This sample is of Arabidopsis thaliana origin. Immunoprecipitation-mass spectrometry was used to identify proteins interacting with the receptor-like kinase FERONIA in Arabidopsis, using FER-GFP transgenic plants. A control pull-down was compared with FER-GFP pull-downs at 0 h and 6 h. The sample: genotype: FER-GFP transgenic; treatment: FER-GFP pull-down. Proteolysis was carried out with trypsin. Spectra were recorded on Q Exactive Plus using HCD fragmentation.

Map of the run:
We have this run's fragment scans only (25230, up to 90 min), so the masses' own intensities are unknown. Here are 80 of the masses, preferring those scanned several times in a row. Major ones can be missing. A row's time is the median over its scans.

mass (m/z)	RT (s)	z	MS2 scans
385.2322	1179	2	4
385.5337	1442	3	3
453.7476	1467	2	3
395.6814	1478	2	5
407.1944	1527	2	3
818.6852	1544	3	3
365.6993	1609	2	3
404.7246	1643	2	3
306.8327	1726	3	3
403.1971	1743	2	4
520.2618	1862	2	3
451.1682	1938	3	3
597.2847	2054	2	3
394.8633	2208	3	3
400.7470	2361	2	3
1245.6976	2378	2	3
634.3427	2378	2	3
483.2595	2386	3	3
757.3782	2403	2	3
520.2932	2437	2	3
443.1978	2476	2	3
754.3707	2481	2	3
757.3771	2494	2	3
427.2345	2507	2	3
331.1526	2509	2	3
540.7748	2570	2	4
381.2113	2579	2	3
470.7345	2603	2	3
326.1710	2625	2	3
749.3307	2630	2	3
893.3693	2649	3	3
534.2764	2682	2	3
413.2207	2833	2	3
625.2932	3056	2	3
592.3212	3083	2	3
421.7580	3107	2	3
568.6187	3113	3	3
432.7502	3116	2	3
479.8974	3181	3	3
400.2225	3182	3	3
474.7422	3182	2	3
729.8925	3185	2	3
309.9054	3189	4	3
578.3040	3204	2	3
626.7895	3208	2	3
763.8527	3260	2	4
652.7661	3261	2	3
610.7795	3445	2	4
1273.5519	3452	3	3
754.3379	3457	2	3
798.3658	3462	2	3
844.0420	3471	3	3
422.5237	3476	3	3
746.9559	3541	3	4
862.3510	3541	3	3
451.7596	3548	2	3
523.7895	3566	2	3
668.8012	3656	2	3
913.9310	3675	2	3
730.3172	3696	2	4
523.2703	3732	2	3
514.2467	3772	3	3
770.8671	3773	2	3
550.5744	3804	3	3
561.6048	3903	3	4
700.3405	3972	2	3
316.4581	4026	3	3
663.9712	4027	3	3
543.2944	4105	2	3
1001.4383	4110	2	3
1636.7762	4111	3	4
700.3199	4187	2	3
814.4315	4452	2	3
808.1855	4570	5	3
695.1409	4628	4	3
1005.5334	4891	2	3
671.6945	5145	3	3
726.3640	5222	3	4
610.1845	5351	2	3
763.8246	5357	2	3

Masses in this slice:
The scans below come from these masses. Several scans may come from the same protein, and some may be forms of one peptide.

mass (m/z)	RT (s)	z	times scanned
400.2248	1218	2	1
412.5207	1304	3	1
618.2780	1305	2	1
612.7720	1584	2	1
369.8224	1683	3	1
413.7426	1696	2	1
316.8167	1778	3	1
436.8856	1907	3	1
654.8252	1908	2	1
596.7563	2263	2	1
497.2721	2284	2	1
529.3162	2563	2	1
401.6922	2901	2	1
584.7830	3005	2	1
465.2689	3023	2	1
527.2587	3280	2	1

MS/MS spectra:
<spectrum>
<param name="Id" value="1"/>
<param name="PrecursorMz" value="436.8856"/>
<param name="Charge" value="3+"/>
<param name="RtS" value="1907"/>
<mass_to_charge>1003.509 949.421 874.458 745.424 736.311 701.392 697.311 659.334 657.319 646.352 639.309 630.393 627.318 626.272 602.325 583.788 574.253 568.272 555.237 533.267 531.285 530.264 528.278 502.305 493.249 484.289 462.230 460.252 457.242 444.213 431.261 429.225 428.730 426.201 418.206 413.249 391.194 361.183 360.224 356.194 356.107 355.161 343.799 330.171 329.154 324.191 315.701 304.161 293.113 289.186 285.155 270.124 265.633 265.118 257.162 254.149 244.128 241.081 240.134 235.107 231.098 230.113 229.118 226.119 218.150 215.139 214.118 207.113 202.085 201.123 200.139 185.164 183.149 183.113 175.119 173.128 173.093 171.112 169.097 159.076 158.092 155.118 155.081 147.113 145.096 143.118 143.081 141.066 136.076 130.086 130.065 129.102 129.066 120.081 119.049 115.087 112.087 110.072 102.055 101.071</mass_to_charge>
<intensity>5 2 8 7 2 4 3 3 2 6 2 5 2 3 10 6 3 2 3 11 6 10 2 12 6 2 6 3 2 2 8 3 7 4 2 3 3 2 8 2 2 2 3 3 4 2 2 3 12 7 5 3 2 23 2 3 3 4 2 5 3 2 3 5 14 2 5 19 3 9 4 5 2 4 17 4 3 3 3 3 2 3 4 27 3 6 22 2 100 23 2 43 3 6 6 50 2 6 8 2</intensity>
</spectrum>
Annotated peaks:
102.055  Imm-E
115.087  a2
129.102  y1-H2O
130.086  y1-NH3
136.076  Imm-Y
143.081  b2
145.096  y3^2
147.113  y1
200.139  y2-H2O
201.123  y2-NH3
207.113  AY-CO internal
214.118  AAA internal
218.150  y2
235.107  AY internal
244.128  DK internal
265.118  YE-CO internal
285.155  AAAA internal
289.186  y3
293.113  YE internal
315.701  y7^2
360.224  y4
428.730  y9-H2O^2
429.225  y9-NH3^2
431.261  y5
493.249  y10-H2O^2
583.788  y11^2
630.393  y7
745.424  y8
874.458  y9
949.421  b9
1003.509  y10
Best match: AAYEEDKAAAAAK
Chance of being right: 99%

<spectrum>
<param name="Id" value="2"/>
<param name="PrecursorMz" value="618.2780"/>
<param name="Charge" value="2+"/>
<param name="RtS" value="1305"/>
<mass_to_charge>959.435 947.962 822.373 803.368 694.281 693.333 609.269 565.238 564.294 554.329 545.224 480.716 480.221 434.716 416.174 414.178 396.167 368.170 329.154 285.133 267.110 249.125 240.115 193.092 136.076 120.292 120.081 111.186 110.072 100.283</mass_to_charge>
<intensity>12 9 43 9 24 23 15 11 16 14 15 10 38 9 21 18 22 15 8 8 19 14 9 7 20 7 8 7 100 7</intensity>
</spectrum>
Annotated peaks:
110.072  Imm-H
120.081  Imm-F
249.125  a2
267.110  HE internal
285.133  FH internal
396.167  b3-H2O
414.178  b3
480.221  y7^2
545.224  b8^2
564.294  y4
609.269  p-H2O^2
693.333  y5
822.373  y6
959.435  y7
Best match: EFHEETC(+57.02)RK
Chance of being right: 99%

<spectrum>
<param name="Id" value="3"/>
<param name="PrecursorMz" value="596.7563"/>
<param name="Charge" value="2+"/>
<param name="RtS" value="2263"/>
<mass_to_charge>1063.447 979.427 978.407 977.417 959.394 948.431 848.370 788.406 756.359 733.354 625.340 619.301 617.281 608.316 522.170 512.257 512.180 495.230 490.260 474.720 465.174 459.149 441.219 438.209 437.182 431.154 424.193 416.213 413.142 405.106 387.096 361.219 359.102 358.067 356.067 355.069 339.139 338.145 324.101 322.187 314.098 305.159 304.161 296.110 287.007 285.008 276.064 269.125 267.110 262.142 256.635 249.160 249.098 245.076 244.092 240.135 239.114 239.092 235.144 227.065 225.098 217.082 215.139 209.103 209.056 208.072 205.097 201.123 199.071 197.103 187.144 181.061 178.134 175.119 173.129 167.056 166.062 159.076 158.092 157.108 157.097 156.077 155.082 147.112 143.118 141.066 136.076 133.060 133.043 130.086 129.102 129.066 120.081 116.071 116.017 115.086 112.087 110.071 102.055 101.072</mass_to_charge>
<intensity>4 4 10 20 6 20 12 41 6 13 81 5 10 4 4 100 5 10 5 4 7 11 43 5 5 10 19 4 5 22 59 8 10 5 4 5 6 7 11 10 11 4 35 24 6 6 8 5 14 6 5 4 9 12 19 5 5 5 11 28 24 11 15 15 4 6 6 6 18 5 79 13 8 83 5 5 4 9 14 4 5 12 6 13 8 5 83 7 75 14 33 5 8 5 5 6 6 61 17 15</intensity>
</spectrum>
Annotated peaks:
102.055  a1
110.071  Imm-H
112.087  Imm-R-NH3
133.043  Imm-C(cam)
136.076  Imm-Y
157.108  y1-H2O
158.092  y1-NH3
175.119  y1
209.103  AH internal
217.082  a2
227.065  b2-H2O
239.114  HE-CO internal
245.076  b2
249.098  HE-H2O internal
256.635  y4^2
267.110  HE internal
276.064  DC(+57.02) internal
304.161  y2
322.187  LAH internal
324.101  C(+57.02)Y internal
338.145  AHE internal
387.096  b3-H2O
405.106  b3
424.193  y3-NH3
437.182  C(+57.02)YL internal
441.219  y3
474.720  y7^2
495.230  y4-NH3
512.257  y4
608.316  y5-NH3
625.340  y5
788.406  y6
948.431  y7
Best match: EDC(+57.02)YLAHER
Chance of being right: 99%

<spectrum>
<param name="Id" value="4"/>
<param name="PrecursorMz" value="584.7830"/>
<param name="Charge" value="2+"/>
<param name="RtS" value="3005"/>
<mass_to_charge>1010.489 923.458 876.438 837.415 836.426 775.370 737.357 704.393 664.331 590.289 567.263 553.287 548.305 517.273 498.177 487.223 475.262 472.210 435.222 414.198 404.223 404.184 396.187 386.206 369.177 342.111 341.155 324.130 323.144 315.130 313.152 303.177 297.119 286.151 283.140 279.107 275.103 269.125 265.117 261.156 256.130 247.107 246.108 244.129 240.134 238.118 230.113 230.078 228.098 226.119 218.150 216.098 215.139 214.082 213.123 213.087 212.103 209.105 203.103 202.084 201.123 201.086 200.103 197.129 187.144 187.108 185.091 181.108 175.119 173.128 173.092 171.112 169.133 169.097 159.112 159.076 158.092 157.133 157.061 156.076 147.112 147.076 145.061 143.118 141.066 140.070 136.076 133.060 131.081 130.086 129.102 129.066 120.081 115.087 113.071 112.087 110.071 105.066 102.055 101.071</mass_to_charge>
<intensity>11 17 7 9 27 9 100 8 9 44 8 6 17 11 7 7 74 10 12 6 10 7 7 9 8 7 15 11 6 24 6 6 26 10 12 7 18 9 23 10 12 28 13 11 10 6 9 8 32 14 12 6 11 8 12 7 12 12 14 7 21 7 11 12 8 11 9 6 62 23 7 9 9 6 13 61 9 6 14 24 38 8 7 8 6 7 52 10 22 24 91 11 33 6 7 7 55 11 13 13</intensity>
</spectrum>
Annotated peaks:
101.071  Imm-Q
112.087  Imm-R-NH3
120.081  Imm-F
131.081  a2
141.066  b2-H2O
158.092  y1-NH3
159.076  b2
175.119  y1
228.098  b3-H2O
246.108  b3
286.151  y2-NH3
303.177  y2
315.130  b4-H2O
404.223  y3
414.198  b5-H2O
475.262  y4
590.289  y5
737.357  y6
836.426  y7
923.458  y8
1010.489  y9
Best match: TGSSVFDATQR
Chance of being right: 99%

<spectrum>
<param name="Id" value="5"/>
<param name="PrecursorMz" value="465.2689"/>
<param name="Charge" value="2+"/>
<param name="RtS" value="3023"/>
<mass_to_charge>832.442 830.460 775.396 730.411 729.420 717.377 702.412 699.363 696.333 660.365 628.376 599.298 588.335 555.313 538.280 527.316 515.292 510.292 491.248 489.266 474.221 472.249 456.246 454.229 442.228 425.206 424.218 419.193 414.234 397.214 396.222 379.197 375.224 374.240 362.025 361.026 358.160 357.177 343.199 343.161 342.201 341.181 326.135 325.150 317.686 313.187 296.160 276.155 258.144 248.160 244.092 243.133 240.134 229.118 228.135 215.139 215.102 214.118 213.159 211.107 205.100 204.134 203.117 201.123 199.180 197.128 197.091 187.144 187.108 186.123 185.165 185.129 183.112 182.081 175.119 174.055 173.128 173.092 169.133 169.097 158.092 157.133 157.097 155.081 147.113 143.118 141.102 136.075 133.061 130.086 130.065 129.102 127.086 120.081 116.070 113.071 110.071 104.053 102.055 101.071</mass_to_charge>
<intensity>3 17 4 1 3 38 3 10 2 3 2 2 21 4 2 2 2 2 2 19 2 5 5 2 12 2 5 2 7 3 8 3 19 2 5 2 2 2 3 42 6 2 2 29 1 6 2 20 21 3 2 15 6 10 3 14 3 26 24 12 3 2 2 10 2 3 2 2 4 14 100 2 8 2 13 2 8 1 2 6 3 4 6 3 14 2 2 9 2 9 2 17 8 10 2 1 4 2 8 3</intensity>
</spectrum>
Annotated peaks:
102.055  Imm-E
129.102  y1-H2O
130.086  y1-NH3
147.113  y1
185.165  a2
186.123  VN-CO internal
201.123  EV-CO internal
211.107  EV-H2O internal
213.159  b2
214.118  VN internal
215.139  LE-CO internal
229.118  EV internal
243.133  LE internal
258.144  y2-H2O
276.155  y2
313.187  VNV internal
325.150  EVN-H2O internal
342.201  b3
343.161  EVN internal
375.224  y3
442.228  EVNV internal
456.246  LEVN internal
489.266  y4
527.316  a5
555.313  b5
588.335  y5
699.363  y6-H2O
717.377  y6
830.460  y7
Best match: VLEVNVEK
Chance of being right: 99%

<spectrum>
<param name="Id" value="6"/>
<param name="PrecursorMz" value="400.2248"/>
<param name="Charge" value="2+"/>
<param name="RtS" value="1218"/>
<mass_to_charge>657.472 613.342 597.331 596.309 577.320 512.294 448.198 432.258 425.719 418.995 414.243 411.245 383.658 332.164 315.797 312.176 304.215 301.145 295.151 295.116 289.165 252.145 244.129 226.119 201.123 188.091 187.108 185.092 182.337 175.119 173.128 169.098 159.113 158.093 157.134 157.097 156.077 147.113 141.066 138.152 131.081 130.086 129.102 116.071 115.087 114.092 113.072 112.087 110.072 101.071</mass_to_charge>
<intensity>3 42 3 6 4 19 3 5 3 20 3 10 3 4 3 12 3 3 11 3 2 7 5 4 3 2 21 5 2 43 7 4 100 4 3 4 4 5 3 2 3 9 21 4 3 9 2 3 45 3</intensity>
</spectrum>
Annotated peaks:
110.072  Imm-H
112.087  Imm-R-NH3
158.093  y1-NH3
159.113  a2
169.098  b2-H2O
173.128  VT-CO internal
175.119  y1
187.108  b2
201.123  VT internal
295.151  y2-NH3
312.176  y2
411.245  y3
512.294  y4
596.309  y5-NH3
613.342  y5
Best match: SVTTVHR
Chance of being right: 80%
Next best: something unlisted [20%]

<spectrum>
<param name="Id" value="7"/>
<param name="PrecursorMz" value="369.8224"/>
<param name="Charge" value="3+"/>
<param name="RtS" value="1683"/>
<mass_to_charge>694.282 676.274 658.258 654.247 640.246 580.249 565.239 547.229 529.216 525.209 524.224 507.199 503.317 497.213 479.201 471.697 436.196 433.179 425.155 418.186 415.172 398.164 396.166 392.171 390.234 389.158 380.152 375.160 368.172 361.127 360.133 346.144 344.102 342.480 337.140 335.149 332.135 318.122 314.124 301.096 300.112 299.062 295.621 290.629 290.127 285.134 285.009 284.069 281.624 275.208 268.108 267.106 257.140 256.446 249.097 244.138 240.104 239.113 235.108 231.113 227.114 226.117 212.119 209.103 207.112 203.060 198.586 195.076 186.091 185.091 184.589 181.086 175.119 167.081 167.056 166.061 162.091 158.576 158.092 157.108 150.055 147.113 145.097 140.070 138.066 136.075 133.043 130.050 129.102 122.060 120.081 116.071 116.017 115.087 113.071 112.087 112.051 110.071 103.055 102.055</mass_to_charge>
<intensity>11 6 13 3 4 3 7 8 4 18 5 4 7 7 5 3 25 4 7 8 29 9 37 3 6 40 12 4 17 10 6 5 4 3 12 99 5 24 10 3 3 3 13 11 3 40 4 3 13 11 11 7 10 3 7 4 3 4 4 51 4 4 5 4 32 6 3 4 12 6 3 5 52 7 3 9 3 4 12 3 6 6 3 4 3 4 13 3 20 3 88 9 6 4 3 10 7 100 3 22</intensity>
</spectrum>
Against scan 2, the neutral mass is about 128.10 Da lighter. Shifted by that mass: that scan's y4 to 436.196 (y3 here), y5 to 565.239 (y4 here), y6 to 694.282 (y5 here).
Annotated peaks:
102.055  a1
110.071  Imm-H
112.087  Imm-R-NH3
120.081  Imm-F
133.043  Imm-C(cam)
157.108  y1-H2O
158.092  y1-NH3
175.119  y1
198.586  b3-H2O^2
239.113  HE-CO internal
249.097  HE-H2O internal
257.140  FH-CO internal
267.106  HE internal
285.134  FH internal
318.122  y2-NH3
335.149  y2
396.166  b3-H2O
418.186  y3-H2O
436.196  y3
525.209  b4-H2O
547.229  y4-H2O
565.239  y4
654.247  b5-H2O
676.274  y5-H2O
694.282  y5
Best match: EFHEETC(+57.02)R
Chance of being right: 99%

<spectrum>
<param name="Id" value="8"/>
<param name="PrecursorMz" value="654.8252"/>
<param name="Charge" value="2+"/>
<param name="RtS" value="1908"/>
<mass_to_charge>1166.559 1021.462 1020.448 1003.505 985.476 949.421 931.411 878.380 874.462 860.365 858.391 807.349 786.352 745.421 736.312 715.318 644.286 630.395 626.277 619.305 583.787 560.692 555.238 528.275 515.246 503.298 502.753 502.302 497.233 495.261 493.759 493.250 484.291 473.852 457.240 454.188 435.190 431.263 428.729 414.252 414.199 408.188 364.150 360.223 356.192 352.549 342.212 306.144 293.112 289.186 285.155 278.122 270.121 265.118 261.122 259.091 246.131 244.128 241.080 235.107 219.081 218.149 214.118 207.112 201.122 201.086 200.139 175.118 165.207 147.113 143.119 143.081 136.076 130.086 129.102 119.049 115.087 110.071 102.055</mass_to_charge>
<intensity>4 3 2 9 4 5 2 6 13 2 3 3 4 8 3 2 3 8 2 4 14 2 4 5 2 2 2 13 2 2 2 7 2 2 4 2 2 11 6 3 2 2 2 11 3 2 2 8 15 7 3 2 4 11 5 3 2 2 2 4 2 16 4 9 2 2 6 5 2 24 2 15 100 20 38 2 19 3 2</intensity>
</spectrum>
The same neutral mass as scan 1, at another charge and at about the same time. The peaks in common include scan 1's y3, y4, y5, y7, y8, y9, y10 and y11^2.
Annotated peaks:
102.055  Imm-E
115.087  a2
129.102  y1-H2O
130.086  y1-NH3
136.076  Imm-Y
143.081  b2
147.113  y1
200.139  y2-H2O
201.122  y2-NH3
207.112  AY-CO internal
214.118  AAA internal
218.149  y2
235.107  AY internal
241.080  EE-H2O internal
244.128  DK internal
259.091  EE internal
265.118  YE-CO internal
285.155  AAAA internal
289.186  y3
293.112  YE internal
306.144  b3
342.212  y4-H2O
360.223  y4
364.150  AYE internal
428.729  y9-H2O^2
431.263  y5
435.190  b4
493.250  y10-H2O^2
502.302  y6
583.787  y11^2
619.305  y12^2
630.395  y7
745.421  y8
807.349  b7
874.462  y9
878.380  b8
931.411  b9-H2O
949.421  b9
1003.505  y10
1166.559  y11
Best match: AAYEEDKAAAAAK
Chance of being right: 99%

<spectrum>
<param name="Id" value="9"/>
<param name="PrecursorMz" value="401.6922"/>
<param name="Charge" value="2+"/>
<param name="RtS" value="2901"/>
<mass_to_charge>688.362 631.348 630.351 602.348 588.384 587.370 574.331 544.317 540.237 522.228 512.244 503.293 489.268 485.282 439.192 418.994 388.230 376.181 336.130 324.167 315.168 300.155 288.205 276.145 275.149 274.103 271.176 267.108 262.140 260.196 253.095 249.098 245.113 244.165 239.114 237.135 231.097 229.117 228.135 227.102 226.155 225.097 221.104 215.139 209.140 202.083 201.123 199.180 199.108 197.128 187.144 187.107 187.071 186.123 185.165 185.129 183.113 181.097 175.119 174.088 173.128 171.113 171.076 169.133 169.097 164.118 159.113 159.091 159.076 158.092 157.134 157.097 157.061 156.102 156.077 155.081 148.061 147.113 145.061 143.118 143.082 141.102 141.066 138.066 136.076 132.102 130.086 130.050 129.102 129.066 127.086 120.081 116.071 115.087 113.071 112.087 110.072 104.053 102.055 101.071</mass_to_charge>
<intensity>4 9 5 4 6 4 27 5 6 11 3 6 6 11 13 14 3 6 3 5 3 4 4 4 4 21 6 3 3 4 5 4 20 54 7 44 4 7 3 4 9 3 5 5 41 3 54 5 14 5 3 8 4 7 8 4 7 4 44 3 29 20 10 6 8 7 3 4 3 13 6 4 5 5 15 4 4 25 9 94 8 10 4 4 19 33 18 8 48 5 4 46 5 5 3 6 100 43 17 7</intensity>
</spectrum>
Annotated peaks:
104.053  Imm-M
110.072  Imm-H
132.102  y1
209.140  a2
237.135  b2
324.167  b3
439.192  b4
512.244  a5
522.228  b5-H2O
540.237  b5
Best match: HVSDTML
Chance of being right: 45%
Next best: something unlisted [55%]

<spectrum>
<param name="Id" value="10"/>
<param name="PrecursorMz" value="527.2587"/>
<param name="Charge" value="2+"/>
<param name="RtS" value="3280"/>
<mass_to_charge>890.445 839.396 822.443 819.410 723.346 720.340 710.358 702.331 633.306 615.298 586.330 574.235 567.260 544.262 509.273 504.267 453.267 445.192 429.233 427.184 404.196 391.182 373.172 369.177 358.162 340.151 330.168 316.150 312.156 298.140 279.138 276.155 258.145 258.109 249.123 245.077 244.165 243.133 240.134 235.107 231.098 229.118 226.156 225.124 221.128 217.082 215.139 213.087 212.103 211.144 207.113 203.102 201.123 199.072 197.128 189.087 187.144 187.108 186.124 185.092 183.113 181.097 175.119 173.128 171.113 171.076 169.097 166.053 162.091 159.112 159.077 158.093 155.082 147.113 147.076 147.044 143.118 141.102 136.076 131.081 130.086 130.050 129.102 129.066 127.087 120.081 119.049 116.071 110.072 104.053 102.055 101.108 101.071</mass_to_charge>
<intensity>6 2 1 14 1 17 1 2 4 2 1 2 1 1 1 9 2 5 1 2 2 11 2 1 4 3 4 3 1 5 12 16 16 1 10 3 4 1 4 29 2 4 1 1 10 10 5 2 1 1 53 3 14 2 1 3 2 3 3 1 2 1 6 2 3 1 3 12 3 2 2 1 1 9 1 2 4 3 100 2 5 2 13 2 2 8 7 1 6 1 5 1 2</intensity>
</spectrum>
Annotated peaks:
101.108  Imm-K
102.055  Imm-E
129.102  y1-H2O
130.086  y1-NH3
136.076  Imm-Y
143.118  AV-CO internal
147.113  y1
159.112  VS-CO internal
169.097  VS-H2O internal
171.113  AV internal
187.108  VS internal
189.087  SE-CO internal
199.072  SE-H2O internal
201.123  LD-CO internal
207.113  a2
215.139  EL-CO internal
217.082  SE internal
225.124  EL-H2O internal
229.118  LD internal
235.107  b2
243.133  EL internal
245.077  DE internal
258.145  y2-H2O
276.155  y2
298.140  VSE-H2O internal
312.156  SEL-H2O internal
316.150  VSE internal
330.168  SEL internal
340.151  ELD-H2O internal
358.162  ELD internal
373.172  y3-H2O
391.182  y3
429.233  VSEL internal
445.192  SELD internal
504.267  y4
615.298  y5-H2O
633.306  y5
702.331  y6-H2O
720.340  y6
819.410  y7
890.445  y8
Best match: YAVSELDEK
Chance of being right: 99%

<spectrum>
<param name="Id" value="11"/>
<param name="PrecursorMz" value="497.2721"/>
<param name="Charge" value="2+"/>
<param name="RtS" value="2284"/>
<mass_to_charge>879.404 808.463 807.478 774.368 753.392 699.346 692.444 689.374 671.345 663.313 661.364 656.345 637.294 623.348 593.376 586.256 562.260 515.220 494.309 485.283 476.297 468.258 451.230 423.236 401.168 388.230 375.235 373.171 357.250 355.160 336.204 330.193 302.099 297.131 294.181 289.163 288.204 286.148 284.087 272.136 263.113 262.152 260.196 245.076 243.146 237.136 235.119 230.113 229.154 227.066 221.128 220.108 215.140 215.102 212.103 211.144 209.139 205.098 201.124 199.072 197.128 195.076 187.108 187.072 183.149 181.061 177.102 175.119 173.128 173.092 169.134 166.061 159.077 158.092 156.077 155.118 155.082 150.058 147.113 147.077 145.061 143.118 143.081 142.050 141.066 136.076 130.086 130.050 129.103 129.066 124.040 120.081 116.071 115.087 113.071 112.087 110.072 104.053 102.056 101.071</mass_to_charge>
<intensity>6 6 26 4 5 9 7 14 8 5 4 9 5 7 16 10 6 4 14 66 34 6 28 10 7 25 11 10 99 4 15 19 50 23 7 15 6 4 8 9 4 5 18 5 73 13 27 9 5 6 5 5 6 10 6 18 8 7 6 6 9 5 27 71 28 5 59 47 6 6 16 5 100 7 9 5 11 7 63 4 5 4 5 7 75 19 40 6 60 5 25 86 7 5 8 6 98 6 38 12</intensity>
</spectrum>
Annotated peaks:
102.056  Imm-E
110.072  Imm-H
129.103  y1-H2O
130.086  y1-NH3
147.113  y1
159.077  a2
187.072  b2
260.196  y2
284.087  b3-H2O
302.099  b3
336.204  VVH internal
357.250  y3
373.171  a4
401.168  b4
451.230  DVVH internal
476.297  y4-H2O
494.309  y4
593.376  y5
637.294  b6
692.444  y6
807.478  y7
Best match: GEDVVHPLK
Chance of being right: 99%

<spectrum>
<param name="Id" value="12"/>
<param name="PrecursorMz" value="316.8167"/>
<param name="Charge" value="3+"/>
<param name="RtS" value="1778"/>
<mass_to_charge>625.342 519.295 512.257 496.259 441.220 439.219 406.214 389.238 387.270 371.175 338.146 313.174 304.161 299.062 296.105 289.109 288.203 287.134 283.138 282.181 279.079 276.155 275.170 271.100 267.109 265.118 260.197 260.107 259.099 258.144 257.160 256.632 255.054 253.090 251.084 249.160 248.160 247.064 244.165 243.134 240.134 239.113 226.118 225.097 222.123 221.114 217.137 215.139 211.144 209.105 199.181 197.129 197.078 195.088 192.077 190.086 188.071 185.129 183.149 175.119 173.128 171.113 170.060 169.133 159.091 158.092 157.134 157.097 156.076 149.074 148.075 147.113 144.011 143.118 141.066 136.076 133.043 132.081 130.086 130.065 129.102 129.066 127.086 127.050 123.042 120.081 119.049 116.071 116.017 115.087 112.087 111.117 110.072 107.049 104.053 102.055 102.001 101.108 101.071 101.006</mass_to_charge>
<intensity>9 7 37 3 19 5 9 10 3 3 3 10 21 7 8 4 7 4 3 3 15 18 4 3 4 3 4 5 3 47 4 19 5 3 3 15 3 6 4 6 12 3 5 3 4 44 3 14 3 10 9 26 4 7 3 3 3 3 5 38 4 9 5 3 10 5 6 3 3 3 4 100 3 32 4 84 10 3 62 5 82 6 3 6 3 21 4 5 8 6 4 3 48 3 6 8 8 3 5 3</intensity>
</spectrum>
Compared with scan 3, the neutral mass is about 244.07 Da lighter. Shared peaks include scan 3's y1, y2, y3, y4, y4^2 and y5.
Annotated peaks:
102.055  Imm-E
110.072  Imm-H
112.087  Imm-R-NH3
133.043  a1
136.076  Imm-Y
158.092  y1-NH3
175.119  y1
221.114  y3^2
256.632  y4^2
287.134  y2-NH3
296.105  a2
304.161  y2
313.174  y5^2
338.146  AHE internal
441.220  y3
512.257  y4
625.342  y5
Best match: C(+57.02)YLAHER
Chance of being right: 98%

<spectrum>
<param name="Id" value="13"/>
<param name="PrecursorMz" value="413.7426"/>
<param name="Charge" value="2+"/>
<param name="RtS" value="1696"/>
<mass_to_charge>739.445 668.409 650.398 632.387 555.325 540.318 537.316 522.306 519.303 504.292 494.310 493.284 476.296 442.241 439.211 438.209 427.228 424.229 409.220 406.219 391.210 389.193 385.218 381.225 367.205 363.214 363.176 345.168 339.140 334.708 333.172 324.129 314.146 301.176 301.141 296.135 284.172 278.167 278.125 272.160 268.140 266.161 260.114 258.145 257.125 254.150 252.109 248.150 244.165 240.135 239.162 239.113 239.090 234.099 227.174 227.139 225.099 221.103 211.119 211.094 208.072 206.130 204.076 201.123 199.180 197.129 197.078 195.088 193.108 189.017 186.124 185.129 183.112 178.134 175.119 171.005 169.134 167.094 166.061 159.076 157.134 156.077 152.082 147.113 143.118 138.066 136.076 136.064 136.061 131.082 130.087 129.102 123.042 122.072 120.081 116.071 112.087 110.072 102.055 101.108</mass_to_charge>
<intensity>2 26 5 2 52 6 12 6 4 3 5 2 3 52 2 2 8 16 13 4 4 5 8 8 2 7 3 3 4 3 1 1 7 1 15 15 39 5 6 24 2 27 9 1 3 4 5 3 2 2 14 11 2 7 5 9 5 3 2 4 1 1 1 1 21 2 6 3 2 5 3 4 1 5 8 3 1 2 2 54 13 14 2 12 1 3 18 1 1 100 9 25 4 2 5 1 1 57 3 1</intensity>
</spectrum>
Annotated peaks:
101.108  Imm-K
110.072  Imm-H
129.102  y1-H2O
130.087  y1-NH3
131.082  a2
147.113  y1
157.134  AL-CO internal
159.076  b2
185.129  AL internal
199.180  LL-CO internal
211.119  TH-CO internal
221.103  TH-H2O internal
227.174  LL internal
239.113  TH internal
244.165  a3
254.150  b3-H2O
266.161  y2-H2O
272.160  b3
278.125  GTH-H2O internal
278.167  y5^2
284.172  y2
296.135  GTH internal
334.708  y6^2
367.205  y3-H2O
385.218  y3
409.220  LGTH internal
424.229  y4-H2O
442.241  y4
537.316  y5-H2O
555.325  y5
650.398  y6-H2O
668.409  y6
739.445  y7
Best match: SALLGTHK
Chance of being right: 99%

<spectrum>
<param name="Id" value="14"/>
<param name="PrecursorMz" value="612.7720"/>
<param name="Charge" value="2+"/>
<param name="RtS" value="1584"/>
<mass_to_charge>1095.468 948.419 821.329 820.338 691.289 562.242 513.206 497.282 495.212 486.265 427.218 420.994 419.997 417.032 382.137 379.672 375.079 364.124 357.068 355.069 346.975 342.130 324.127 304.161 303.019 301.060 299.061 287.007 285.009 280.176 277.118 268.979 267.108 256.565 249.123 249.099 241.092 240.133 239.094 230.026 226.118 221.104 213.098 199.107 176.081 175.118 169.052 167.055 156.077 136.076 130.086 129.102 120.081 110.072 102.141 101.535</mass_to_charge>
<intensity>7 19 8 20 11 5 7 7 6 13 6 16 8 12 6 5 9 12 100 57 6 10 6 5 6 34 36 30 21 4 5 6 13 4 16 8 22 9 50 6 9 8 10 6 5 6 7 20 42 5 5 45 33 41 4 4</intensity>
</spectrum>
Annotated peaks:
120.081  Imm-F
175.118  y1
249.123  a2
277.118  b2
304.161  y2
562.242  y4
691.289  y5
820.338  y6
948.419  y7
Best match: FEKEEEEER
Chance of being right: 90%

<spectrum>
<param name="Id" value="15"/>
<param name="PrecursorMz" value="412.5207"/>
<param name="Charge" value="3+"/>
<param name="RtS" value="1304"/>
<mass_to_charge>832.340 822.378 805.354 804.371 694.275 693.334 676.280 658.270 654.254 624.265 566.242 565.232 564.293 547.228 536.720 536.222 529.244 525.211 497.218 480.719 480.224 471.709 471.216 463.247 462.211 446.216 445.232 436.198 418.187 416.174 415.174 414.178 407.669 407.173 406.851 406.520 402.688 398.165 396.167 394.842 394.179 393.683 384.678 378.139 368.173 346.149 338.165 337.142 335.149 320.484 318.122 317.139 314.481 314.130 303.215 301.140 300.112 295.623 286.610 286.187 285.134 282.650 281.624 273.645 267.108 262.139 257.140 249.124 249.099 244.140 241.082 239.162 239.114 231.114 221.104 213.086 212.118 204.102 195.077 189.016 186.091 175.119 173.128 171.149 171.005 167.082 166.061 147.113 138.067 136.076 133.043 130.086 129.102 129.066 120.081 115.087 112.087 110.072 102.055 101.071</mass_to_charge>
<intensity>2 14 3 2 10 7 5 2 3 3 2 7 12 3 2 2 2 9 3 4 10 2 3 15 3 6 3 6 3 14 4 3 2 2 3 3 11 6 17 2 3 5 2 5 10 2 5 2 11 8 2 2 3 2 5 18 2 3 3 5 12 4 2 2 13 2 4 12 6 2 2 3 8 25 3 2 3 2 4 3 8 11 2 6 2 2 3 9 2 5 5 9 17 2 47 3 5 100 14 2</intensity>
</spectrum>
The same neutral mass as scan 2, in a different charge state and at about the same time. Recurring here: scan 2's b3, y4, y5, y6 and y7^2.
Annotated peaks:
102.055  a1
110.072  Imm-H
112.087  Imm-R-NH3
120.081  Imm-F
129.102  y1-H2O
130.086  y1-NH3
133.043  Imm-C(cam)
147.113  y1
239.114  HE-CO internal
249.099  HE-H2O internal
249.124  a2
257.140  FH-CO internal
267.108  HE internal
273.645  y4-H2O^2
282.650  y4^2
285.134  FH internal
286.187  y2-NH3
303.215  y2
317.139  C(+57.02)R internal
320.484  y7^3
338.165  y5-H2O^2
396.167  b3-H2O
402.688  y6-H2O^2
406.520  p-H2O^3
406.851  p-NH3^3
414.178  b3
418.187  TC(+57.02)R internal
445.232  y3-H2O
446.216  y3-NH3
463.247  y3
471.216  y7-H2O^2
471.709  y7-NH3^2
480.224  y7^2
525.211  b4-H2O
536.222  b8-H2O^2
547.228  ETC(+57.02)R internal
564.293  y4
654.254  b5-H2O
693.334  y5
804.371  y6-H2O
805.354  y6-NH3
822.378  y6
Best match: EFHEETC(+57.02)RK
Chance of being right: 99%

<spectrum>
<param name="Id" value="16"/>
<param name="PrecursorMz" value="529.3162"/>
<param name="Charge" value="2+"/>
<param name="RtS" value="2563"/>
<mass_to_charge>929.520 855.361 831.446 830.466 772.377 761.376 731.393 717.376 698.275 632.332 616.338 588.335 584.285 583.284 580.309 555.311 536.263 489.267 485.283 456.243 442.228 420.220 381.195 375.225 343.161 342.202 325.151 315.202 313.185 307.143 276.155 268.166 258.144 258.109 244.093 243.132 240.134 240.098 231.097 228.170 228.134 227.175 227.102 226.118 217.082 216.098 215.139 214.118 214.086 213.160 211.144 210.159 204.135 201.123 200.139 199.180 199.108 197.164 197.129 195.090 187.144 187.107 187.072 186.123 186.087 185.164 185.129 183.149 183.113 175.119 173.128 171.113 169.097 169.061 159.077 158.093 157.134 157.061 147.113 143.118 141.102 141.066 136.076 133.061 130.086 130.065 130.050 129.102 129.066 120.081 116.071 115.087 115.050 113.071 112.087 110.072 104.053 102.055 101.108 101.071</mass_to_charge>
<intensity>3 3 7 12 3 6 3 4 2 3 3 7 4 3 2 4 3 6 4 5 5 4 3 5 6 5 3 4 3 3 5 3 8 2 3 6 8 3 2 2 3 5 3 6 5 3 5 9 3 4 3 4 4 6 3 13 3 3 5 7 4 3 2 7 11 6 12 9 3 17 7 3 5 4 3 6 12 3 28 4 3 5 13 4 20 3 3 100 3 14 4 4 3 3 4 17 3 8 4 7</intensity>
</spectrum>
Compared with scan 5, this peptide measures about 128.09 Da heavier. Recurring here: that scan's y1, y2, y3, y4, y5, y6 and y7.
Annotated peaks:
101.108  a1
102.055  Imm-E
129.102  y1-H2O
130.086  y1-NH3
147.113  y1
210.159  b2-H2O
211.144  b2-NH3
228.170  b2
258.144  y2-H2O
276.155  y2
342.202  b6^2
375.225  y3
489.267  y4
588.335  y5
717.376  y6
830.466  y7
929.520  y8
Best match: KVLEVNVEK
Chance of being right: 99%

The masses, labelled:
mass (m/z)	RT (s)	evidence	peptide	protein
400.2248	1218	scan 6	SVTTVHR (uncertain)	PYL1 (or a close relative), if the peptide is right
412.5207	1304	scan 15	EFHEETC(+57.02)RK	ASN2 (or a close relative)
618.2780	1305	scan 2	EFHEETC(+57.02)RK	ASN2 (or a close relative)
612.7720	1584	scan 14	FEKEEEEER	PYL1
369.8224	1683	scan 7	EFHEETC(+57.02)R	ASN2 (or a close relative)
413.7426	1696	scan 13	SALLGTHK	AHA2
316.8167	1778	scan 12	C(+57.02)YLAHER	ASN2 (or a close relative)
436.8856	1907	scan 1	AAYEEDKAAAAAK	ASN2
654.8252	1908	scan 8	AAYEEDKAAAAAK	ASN2
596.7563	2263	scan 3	EDC(+57.02)YLAHER	ASN2 (or a close relative)
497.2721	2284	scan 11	GEDVVHPLK	ATJ3 (or a close relative)
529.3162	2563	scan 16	KVLEVNVEK	ATJ3 (or a close relative)
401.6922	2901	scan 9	HVSDTML (only a guess)	ASN2, if the peptide is right
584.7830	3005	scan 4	TGSSVFDATQR	CAS
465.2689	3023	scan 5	VLEVNVEK	ATJ3 (or a close relative)
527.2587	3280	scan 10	YAVSELDEK	DIM

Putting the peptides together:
- Scans 1, 2, 3, 7, 8, 12 and 15: 5 peptides of Asparagine synthetase [glutamine-hydrolyzing] 2 (ASN2, Q9LV77). These scans cover residues 42-50, 363-371 and 552-564 of its 578 residues. 4 of the peptides could also come from a close relative. Scan 9 may belong here too.
- Scans 5, 11 and 16: 3 peptides of Chaperone protein dnaJ 3 (ATJ3, Q94AW8). These scans cover residues 118-126 and 220-228 of its 420 residues. Each could also come from a close relative.